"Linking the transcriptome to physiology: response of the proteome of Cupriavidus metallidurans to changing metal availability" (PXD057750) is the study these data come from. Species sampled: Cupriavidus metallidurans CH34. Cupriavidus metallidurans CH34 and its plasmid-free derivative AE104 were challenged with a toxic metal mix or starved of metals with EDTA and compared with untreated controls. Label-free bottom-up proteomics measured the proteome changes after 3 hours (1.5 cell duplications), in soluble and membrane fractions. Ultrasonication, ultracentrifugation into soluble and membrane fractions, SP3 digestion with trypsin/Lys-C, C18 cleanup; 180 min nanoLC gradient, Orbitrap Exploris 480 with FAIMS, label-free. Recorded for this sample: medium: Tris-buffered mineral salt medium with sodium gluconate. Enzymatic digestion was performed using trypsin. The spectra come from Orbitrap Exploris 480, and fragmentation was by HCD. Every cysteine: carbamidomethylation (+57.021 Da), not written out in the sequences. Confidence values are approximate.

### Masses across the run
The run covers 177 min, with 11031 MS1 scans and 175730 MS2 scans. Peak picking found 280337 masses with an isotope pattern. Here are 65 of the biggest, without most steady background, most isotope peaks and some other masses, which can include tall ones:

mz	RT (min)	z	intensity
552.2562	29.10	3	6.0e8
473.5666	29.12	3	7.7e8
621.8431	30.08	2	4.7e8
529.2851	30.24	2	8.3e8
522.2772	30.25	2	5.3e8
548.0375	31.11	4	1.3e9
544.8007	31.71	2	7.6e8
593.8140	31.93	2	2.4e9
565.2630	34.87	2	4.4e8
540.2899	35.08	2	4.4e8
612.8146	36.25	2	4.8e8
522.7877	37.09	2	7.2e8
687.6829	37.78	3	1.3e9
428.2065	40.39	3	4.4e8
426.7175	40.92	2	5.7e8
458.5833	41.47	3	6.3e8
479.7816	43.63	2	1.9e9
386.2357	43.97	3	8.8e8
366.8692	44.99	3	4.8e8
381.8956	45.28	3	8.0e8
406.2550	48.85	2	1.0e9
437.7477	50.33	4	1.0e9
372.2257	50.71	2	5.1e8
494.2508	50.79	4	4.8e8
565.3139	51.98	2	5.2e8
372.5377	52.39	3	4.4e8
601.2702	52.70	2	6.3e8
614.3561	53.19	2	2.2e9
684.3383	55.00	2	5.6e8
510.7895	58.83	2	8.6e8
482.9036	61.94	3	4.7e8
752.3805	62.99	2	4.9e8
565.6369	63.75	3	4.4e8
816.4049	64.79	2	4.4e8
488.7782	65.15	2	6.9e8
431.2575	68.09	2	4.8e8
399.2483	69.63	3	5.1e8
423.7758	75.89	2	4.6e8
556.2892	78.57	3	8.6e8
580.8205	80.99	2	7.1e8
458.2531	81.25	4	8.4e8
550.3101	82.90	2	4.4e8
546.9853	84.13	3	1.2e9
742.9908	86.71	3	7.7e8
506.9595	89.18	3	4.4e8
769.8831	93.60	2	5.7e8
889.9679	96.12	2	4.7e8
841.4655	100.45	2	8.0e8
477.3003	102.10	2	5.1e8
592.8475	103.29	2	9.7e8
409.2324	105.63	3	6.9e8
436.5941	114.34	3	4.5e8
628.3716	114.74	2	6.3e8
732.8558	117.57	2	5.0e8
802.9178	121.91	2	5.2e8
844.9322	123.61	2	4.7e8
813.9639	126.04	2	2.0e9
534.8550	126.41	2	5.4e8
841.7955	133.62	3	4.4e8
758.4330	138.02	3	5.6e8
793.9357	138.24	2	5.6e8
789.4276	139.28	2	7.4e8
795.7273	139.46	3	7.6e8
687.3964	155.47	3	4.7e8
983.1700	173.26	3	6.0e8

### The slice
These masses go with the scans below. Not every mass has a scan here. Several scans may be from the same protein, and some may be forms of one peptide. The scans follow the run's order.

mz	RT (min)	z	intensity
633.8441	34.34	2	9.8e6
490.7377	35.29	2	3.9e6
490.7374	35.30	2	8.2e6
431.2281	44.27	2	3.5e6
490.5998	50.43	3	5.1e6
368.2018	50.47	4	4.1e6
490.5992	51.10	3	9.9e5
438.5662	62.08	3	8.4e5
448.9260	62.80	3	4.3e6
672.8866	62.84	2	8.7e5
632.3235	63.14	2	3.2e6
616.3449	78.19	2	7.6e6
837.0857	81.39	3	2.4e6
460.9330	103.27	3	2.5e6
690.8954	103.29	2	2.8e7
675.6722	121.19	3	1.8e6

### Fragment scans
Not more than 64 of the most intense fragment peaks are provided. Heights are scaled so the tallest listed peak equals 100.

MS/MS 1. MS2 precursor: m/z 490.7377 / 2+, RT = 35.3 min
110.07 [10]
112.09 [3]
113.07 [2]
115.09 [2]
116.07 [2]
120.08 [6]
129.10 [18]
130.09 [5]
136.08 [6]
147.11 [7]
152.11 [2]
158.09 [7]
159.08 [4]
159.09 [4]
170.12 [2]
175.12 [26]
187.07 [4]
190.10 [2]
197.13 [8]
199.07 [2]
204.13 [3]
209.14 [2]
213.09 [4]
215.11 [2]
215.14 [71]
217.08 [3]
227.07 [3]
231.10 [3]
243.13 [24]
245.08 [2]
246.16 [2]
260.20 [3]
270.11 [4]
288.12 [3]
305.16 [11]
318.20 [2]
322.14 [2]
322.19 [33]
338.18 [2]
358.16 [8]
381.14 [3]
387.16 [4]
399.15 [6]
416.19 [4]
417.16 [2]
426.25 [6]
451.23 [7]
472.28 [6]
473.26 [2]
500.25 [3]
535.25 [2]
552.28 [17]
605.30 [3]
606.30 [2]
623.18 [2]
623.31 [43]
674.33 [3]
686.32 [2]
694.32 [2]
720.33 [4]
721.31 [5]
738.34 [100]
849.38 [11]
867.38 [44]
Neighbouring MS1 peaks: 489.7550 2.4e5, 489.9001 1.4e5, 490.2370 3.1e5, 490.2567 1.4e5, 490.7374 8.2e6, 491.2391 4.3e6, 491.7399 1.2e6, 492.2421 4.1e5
Rank 1: LEDATEFR [confident, 99%]
Protein: Riboflavin biosynthesis protein RibD (ribD, Q1LJW5)
Labelled peaks:
  112.09 imm R-NH3
  120.08 imm F
  158.09 y1-NH3
  159.08 DA-CO internal
  175.12 y1
  187.07 DA internal
  213.09 TE-H2O internal
  215.14 a2
  217.08 ED-CO internal
  227.07 ED-H2O internal
  231.10 TE internal
  243.13 b2
  245.08 ED internal
  270.11 DAT-H2O internal
  288.12 DAT internal
  305.16 y2-NH3
  322.19 y2
  358.16 b3
  417.16 EDAT internal
  451.23 y3
  535.25 y4-NH3
  552.28 y4
  605.30 y5-H2O
  623.31 y5
  720.33 y6-H2O
  721.31 y6-NH3
  738.34 y6
  849.38 y7-H2O
  867.38 y7

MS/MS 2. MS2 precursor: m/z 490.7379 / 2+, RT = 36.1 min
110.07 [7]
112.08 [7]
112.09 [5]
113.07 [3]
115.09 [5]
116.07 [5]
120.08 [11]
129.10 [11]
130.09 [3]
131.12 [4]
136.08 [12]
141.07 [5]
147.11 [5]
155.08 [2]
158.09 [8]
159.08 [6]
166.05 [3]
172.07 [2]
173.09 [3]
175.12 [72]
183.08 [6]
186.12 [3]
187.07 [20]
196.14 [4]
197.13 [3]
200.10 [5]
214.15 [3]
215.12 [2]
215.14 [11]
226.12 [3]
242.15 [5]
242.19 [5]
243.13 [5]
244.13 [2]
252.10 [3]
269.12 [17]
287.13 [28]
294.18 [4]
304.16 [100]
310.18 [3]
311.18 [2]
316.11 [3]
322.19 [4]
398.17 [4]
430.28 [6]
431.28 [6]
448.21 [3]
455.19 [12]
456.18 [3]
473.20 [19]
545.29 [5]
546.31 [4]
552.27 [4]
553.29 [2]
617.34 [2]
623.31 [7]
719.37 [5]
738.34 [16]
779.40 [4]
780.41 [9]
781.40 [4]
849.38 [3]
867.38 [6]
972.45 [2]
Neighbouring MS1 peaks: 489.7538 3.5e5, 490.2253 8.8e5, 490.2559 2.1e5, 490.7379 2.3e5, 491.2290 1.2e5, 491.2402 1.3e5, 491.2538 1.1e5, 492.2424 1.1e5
The same precursor as scan 1. Recurring here: scan 1's b2, y1, y2, y4, y5, y6 and y7.
Rank 1: LEDATEFR [confident, 99%]
Protein: Riboflavin biosynthesis protein RibD (ribD, Q1LJW5)
Labelled peaks:
  112.09 imm R-NH3
  120.08 imm F
  158.09 y1-NH3
  175.12 y1
  215.14 a2
  243.13 b2
  316.11 EDA internal
  322.19 y2
  552.27 y4
  623.31 y5
  738.34 y6
  849.38 y7-H2O
  867.38 y7

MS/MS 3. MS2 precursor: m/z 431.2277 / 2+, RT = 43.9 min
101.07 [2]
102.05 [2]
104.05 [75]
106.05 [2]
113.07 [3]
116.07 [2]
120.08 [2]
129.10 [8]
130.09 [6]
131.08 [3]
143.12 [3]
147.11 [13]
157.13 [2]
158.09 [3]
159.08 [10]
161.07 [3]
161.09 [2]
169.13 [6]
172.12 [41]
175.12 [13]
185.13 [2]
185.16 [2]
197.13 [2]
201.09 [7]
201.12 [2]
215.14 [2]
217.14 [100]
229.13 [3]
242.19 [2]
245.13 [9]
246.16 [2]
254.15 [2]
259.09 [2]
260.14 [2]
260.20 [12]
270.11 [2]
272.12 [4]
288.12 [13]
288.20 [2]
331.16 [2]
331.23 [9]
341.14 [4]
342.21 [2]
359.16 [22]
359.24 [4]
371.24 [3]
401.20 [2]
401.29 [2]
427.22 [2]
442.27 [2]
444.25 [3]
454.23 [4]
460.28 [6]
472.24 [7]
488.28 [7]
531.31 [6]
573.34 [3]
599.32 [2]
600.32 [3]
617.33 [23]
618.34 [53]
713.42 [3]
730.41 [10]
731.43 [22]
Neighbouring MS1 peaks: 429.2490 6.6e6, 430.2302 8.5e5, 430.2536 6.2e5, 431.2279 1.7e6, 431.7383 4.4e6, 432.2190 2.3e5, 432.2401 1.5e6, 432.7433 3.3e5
Rank 1: MLEELAR [confident, 99%]
Protein: Riboflavin biosynthesis protein RibD (ribD, Q1LJW5)
Labelled peaks:
  102.05 imm E
  104.05 imm M
  157.13 LA-CO internal
  158.09 y1-NH3
  175.12 y1
  185.13 LA internal
  217.14 a2
  229.13 y2-NH3
  245.13 b2
  246.16 y2
  259.09 EE internal
  342.21 y3-NH3
  359.24 y3
  488.28 y4
  599.32 y5-H2O
  617.33 y5
  730.41 y6

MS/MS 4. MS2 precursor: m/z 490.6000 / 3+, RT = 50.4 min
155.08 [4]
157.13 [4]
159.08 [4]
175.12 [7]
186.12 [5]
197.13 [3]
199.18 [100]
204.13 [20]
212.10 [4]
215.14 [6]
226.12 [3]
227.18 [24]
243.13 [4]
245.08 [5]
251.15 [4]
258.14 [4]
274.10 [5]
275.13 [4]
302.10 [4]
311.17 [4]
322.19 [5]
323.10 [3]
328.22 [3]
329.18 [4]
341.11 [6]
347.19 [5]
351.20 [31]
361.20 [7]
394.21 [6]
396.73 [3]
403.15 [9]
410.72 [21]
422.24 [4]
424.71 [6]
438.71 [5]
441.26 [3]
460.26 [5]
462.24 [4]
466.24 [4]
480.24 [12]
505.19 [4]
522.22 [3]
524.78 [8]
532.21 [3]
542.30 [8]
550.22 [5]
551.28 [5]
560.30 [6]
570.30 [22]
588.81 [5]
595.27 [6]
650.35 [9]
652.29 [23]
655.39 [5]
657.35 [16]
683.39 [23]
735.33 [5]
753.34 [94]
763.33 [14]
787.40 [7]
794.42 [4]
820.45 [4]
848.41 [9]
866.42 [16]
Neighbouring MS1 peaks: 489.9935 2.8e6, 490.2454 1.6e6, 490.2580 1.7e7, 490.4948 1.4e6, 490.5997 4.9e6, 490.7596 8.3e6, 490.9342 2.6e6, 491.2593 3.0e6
Rank 1: RGINELHVEAGFK [confident, 99%]
Protein: Riboflavin biosynthesis protein RibD (ribD, Q1LJW5)
Labelled peaks:
  351.20 y3
  394.21 y7++
  410.72 b7++
  422.24 y4
  441.26 b4
  460.26 b8++
  524.78 b9++
  542.30 a5
  551.28 y5
  560.30 b10++
  570.30 b5
  588.81 b11++
  650.35 y6
  655.39 a6
  657.35 y12++
  683.39 b6
  787.40 y7
  820.45 b7

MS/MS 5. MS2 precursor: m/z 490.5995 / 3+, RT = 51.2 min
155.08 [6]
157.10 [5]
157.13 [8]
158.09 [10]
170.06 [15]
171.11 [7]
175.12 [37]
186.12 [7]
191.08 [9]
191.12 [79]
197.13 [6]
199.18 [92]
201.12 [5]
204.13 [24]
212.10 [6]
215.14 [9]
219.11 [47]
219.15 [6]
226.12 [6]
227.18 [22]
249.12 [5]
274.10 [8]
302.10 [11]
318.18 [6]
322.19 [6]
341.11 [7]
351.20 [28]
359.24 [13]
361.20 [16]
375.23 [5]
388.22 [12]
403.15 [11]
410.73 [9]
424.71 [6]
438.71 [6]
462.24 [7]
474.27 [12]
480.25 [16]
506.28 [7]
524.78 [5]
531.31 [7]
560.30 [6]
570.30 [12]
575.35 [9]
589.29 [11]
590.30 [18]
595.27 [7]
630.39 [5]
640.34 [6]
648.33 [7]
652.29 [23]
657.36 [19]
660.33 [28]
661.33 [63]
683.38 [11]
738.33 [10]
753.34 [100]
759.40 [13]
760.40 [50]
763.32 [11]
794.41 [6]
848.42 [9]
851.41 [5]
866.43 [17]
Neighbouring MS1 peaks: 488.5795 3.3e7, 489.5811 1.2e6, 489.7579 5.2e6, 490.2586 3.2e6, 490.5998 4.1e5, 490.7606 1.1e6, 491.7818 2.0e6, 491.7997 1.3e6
The same precursor as scan 4. The peaks in common include that scan's b5, b6, b7++, b9++, b10++, y3 and y12++.
Rank 1: RGINELHVEAGFK [probable, 90%]
Protein: Riboflavin biosynthesis protein RibD (ribD, Q1LJW5)
Labelled peaks:
  351.20 y3
  410.73 b7++
  524.78 b9++
  560.30 b10++
  570.30 b5
  648.33 y12-H2O++
  657.36 y12++
  683.38 b6

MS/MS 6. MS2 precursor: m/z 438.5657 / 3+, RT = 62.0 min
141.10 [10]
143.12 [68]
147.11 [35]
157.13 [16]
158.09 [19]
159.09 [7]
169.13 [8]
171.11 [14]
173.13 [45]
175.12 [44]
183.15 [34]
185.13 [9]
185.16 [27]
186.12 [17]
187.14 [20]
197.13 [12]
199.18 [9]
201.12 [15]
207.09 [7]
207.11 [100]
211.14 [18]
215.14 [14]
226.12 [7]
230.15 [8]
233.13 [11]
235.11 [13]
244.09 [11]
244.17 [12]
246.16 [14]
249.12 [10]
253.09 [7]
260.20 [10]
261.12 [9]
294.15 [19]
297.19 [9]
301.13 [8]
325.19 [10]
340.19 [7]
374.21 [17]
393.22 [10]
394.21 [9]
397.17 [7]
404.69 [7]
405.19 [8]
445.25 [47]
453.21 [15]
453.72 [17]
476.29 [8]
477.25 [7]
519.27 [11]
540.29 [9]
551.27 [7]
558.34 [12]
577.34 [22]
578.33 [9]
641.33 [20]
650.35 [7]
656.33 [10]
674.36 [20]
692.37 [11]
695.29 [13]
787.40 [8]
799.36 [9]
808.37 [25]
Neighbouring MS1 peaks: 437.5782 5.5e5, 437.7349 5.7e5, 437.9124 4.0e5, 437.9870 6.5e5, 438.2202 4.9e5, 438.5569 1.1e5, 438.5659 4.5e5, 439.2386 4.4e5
Against scan 4, the neutral mass is about 156.10 Da lighter. Recurring here: that scan's y5, y6, y7 and y7++.
Rank 1: GINELHVEAGFK [probable, 90%]
Protein: Riboflavin biosynthesis protein RibD (ribD, Q1LJW5)
Labelled peaks:
  143.12 a2
  147.11 y1
  171.11 b2
  394.21 y7++
  397.17 b4-NH3
  551.27 y5
  650.35 y6
  787.40 y7
Likely interfering peptide: YHHEQLPLATIAQAR [z=4] - y1 175.12, y2 246.16, b2 301.13, y3 374.21, y4 445.25, y5 558.34, b5 695.29, b6 808.37

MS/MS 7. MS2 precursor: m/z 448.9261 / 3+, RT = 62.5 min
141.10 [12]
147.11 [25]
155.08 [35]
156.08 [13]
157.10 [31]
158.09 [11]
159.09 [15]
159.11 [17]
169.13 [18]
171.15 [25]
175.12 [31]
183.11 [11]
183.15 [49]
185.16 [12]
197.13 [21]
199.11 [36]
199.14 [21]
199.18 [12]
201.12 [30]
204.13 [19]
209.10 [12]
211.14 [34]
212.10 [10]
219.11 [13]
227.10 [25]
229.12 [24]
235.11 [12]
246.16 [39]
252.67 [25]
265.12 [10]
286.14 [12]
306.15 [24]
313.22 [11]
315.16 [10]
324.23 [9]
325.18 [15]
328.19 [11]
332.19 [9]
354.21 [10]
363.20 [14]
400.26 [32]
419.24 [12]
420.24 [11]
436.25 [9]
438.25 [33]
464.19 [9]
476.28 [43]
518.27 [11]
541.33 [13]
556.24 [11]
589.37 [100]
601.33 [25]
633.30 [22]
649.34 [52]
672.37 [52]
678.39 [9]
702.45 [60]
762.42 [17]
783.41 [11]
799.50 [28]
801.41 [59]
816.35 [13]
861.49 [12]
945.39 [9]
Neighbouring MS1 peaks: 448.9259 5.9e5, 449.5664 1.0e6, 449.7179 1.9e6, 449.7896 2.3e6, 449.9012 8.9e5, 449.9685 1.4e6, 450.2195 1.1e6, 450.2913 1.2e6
Rank 1: GVEVVVLPNPHGK [confident, 99%]
Protein: Riboflavin biosynthesis protein RibD (ribD, Q1LJW5)
Labelled peaks:
  147.11 y1
  157.10 b2
  204.13 y2
  286.14 b3
  325.18 y6++
  420.24 y4-H2O
  438.25 y4
  649.34 y6
  762.42 y7
  861.49 y8
Likely interfering peptide: VPIILTSR [z=2] - y1 175.12, b2 197.13, y3 363.20, y4 476.28, y5 589.37, y6 702.45, y7 799.50

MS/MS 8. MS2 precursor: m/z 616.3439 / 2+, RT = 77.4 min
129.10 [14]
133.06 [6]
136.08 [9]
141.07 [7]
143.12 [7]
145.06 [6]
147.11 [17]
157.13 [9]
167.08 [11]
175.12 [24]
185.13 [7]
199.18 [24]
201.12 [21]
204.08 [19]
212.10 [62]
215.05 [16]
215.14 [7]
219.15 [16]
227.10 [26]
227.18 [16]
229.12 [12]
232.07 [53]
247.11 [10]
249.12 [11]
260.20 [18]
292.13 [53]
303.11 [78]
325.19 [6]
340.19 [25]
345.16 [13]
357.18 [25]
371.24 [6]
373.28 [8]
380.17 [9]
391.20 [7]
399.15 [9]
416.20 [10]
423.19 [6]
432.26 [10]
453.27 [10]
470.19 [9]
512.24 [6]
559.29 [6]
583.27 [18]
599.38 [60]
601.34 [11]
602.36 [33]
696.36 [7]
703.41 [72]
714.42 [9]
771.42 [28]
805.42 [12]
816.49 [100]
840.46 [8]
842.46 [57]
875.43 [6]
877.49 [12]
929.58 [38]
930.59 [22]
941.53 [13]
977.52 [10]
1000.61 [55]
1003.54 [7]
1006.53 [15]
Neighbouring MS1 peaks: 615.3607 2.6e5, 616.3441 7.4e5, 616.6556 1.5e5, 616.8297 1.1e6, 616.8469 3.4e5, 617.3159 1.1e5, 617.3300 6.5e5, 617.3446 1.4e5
Rank 1: ACAILTGIGTVR [confident, 99%]
Protein: Riboflavin biosynthesis protein RibD (ribD, Q1LJW5)
Labelled peaks:
  175.12 y1
  204.08 a2
  232.07 b2
  303.11 b3
  345.16 CAI internal
  416.20 b4
  602.36 y6
  703.41 y7
  816.49 y8
  929.58 y9
  1000.61 y10
Likely interfering peptide: SGFVAGDPEILK [z=2] - b2 145.06, y1 147.11, y2 260.20, b3 292.13, y3 373.28, b4 391.20, y5 599.38, y7 771.42, y8 842.46, y9 941.53

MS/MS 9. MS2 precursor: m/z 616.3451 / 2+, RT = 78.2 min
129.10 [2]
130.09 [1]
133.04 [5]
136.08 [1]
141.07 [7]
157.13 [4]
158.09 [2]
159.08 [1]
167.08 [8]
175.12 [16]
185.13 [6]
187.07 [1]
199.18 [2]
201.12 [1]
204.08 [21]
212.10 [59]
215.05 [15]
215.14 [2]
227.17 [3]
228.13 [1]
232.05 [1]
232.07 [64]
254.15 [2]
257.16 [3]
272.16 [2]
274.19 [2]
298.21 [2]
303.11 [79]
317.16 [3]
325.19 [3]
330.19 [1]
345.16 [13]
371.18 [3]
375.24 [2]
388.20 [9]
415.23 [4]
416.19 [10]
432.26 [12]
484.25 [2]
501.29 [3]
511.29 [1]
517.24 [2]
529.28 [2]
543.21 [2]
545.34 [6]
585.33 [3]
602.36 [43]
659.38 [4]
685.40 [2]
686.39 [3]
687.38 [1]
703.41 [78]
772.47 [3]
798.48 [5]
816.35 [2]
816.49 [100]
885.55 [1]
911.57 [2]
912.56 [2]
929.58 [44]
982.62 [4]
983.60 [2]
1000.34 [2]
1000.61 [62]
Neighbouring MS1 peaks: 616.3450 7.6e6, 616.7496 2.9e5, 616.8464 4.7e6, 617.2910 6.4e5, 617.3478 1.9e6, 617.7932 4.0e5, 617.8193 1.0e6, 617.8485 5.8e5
The same precursor as scan 8. Recurring here: that scan's b3, b4, y1, y6, y7, y8, y9 and y10.
Rank 1: ACAILTGIGTVR [confident, 99%]
Protein: Riboflavin biosynthesis protein RibD (ribD, Q1LJW5)
Labelled peaks:
  133.04 imm C(cam)
  141.07 TG-H2O internal
  157.13 AI-CO internal
  158.09 y1-NH3
  159.08 TG internal
  175.12 y1
  185.13 AI internal
  199.18 IL-CO internal
  201.12 TV internal
  204.08 a2
  215.14 LT internal
  227.17 IL internal
  228.13 GIG internal
  232.07 b2
  254.15 LTG-H2O internal
  257.16 y2-NH3
  272.16 LTG internal
  274.19 y2
  298.21 AIL internal
  303.11 b3
  345.16 CAI internal
  375.24 y3
  388.20 a4
  415.23 y4-NH3
  416.19 b4
  432.26 y4
  501.29 a5
  529.28 b5
  545.34 y5
  585.33 y6-NH3
  602.36 y6
  685.40 y7-H2O
  703.41 y7
  798.48 y8-H2O
  816.49 y8
  911.57 y9-H2O
  929.58 y9
  1000.61 y10

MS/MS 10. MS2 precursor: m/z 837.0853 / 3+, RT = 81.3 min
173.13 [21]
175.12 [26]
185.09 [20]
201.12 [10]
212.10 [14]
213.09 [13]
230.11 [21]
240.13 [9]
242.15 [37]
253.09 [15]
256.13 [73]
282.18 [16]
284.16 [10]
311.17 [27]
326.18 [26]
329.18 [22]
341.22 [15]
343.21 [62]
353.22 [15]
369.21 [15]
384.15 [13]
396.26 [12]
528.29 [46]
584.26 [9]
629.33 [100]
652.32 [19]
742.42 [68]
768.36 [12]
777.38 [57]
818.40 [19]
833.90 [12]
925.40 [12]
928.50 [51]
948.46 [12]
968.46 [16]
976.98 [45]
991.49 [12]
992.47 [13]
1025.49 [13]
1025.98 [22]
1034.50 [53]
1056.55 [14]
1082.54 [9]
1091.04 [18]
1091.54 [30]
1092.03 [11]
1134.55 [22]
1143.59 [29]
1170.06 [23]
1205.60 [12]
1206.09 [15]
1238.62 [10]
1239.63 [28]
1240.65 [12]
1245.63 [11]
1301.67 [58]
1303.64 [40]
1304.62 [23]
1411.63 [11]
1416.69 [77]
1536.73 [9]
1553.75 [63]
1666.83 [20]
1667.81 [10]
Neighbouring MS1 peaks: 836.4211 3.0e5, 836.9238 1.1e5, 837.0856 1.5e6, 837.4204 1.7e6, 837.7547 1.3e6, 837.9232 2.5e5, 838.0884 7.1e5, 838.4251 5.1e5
Rank 1: VAASLDGGTALHDGTSQWITGQPAR [confident, 99%]
Protein: Riboflavin biosynthesis protein RibD (ribD, Q1LJW5)
Labelled peaks:
  173.13 SL-CO internal
  175.12 y1
  201.12 SL internal
  212.10 AAS-H2O internal
  230.11 AAS internal
  242.15 b3
  253.09 HD internal
  311.17 b4-H2O
  326.18 y3-NH3
  329.18 b4
  343.21 y3
  528.29 y5
  629.33 y6
  742.42 y7
  768.36 y14-H2O++
  777.38 y14++
  833.90 y15++
  928.50 y8
  948.46 y18++
  968.46 y19-NH3++
  976.98 y19++
  991.49 b20++
  1025.49 y20-H2O++
  1025.98 y20-NH3++
  1034.50 y20++
  1056.55 y9
  1091.04 y21++
  1091.54 y21++ isotope
  1134.55 y22++
  1143.59 y10
  1170.06 y23++
  1205.60 y24++
  1301.67 y12
  1416.69 y13
  1536.73 y14-NH3
  1553.75 y14
  1666.83 y15

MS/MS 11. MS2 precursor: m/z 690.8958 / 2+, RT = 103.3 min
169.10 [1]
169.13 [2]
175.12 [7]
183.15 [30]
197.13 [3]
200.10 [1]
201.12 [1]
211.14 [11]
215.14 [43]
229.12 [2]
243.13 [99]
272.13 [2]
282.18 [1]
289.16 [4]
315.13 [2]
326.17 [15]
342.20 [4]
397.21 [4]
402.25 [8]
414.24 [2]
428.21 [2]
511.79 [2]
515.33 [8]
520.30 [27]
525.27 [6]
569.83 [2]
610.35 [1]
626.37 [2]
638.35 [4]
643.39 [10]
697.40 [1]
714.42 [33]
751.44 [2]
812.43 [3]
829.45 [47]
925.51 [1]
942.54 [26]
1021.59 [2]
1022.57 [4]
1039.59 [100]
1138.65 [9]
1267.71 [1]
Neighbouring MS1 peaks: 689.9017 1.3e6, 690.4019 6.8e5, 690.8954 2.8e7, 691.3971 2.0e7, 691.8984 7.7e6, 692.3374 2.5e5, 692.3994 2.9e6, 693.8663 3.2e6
Rank 1: LEVPLDAQILNR [confident, 99%]
Protein: Riboflavin biosynthesis protein RibD (ribD, Q1LJW5)
Labelled peaks:
  169.13 VP-CO internal
  175.12 y1
  183.15 PL-CO internal
  197.13 VP internal
  200.10 AQ internal
  201.12 EV-CO internal
  211.14 PL internal
  215.14 a2
  229.12 EV internal
  243.13 b2
  272.13 y2-NH3
  289.16 y2
  315.13 DAQ internal
  326.17 EVP internal
  342.20 b3
  397.21 PLDA internal
  402.25 y3
  428.21 LDAQ internal
  511.79 y9-NH3++
  515.33 y4
  520.30 y9++
  525.27 PLDAQ internal
  569.83 y10++
  626.37 y5-NH3
  638.35 PLDAQI internal
  643.39 y5
  697.40 y6-NH3
  714.42 y6
  812.43 y7-NH3
  829.45 y7
  925.51 y8-NH3
  942.54 y8
  1022.57 y9-NH3
  1039.59 y9
  1138.65 y10
  1267.71 y11

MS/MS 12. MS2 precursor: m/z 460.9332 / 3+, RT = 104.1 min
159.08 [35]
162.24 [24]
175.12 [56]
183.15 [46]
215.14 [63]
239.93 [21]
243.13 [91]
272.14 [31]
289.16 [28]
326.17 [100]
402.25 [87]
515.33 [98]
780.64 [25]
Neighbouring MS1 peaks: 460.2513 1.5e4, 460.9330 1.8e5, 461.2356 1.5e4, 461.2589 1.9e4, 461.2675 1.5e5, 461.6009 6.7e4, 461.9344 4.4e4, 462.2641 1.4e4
The same neutral mass as scan 11, in a different charge state. Shared peaks include scan 11's b2, y1, y2, y3 and y4.
Rank 1: LEVPLDAQILNR [probable, 90%]
Protein: Riboflavin biosynthesis protein RibD (ribD, Q1LJW5)
Labelled peaks:
  175.12 y1
  215.14 a2
  243.13 b2
  272.14 y2-NH3
  289.16 y2
  326.17 EVP internal
  402.25 y3
  515.33 y4

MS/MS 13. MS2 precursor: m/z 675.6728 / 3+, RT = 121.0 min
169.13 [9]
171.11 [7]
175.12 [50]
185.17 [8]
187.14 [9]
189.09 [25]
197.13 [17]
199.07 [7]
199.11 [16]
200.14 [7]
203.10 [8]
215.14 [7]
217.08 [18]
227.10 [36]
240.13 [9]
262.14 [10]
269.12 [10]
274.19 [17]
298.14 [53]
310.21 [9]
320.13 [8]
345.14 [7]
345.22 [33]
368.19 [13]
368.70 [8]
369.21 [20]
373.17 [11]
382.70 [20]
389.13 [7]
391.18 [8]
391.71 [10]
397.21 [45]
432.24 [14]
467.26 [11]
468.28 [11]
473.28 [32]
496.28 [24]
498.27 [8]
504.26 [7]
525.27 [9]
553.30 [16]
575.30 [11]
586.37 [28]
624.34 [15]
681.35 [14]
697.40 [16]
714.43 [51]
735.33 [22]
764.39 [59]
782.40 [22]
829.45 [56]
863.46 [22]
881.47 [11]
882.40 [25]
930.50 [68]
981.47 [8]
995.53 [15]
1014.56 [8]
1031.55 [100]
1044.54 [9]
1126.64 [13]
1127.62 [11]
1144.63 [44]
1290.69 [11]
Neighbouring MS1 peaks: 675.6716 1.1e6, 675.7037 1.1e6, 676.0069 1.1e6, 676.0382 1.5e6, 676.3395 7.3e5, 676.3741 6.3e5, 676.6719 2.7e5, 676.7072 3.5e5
Rank 1: DTGDFAKPVLVFCAIEDK [probable, 90%]
Protein: Riboflavin biosynthesis protein RibD (ribD, Q1LJW5)
Labelled peaks:
  189.09 a2
  199.07 b2-H2O
  217.08 b2
  262.14 y2
  373.17 y3-H2O
  389.13 b4
  391.18 y3
  504.26 y4
  575.30 y5
  735.33 b7
  882.40 y7
  981.47 y8
  1044.54 b10
  1290.69 b12

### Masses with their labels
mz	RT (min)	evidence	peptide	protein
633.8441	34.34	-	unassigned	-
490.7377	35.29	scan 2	LEDATEFR	ribD
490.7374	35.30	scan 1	LEDATEFR	ribD
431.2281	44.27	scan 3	MLEELAR	ribD
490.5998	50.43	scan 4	RGINELHVEAGFK	ribD
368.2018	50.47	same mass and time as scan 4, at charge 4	RGINELHVEAGFK	ribD
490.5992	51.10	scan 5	RGINELHVEAGFK	ribD
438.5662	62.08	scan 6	GINELHVEAGFK	ribD
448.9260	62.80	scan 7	GVEVVVLPNPHGK	ribD
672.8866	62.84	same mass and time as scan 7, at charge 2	GVEVVVLPNPHGK	ribD
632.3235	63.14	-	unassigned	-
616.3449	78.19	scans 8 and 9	ACAILTGIGTVR	ribD
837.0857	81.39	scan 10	VAASLDGGTALHDGTSQWITGQPAR	ribD
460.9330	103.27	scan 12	LEVPLDAQILNR	ribD
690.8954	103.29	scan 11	LEVPLDAQILNR	ribD
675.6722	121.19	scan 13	DTGDFAKPVLVFCAIEDK	ribD

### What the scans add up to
- Scans 1, 2, 3, 4, 5, 6, 7, 8, 9, 10, 11, 12 and 13: 9 peptides of Riboflavin biosynthesis protein RibD (ribD, Q1LJW5). These scans cover residues 159-183, 193-204, 230-259, 269-281, 287-306 and 344-351 of its 373 residues.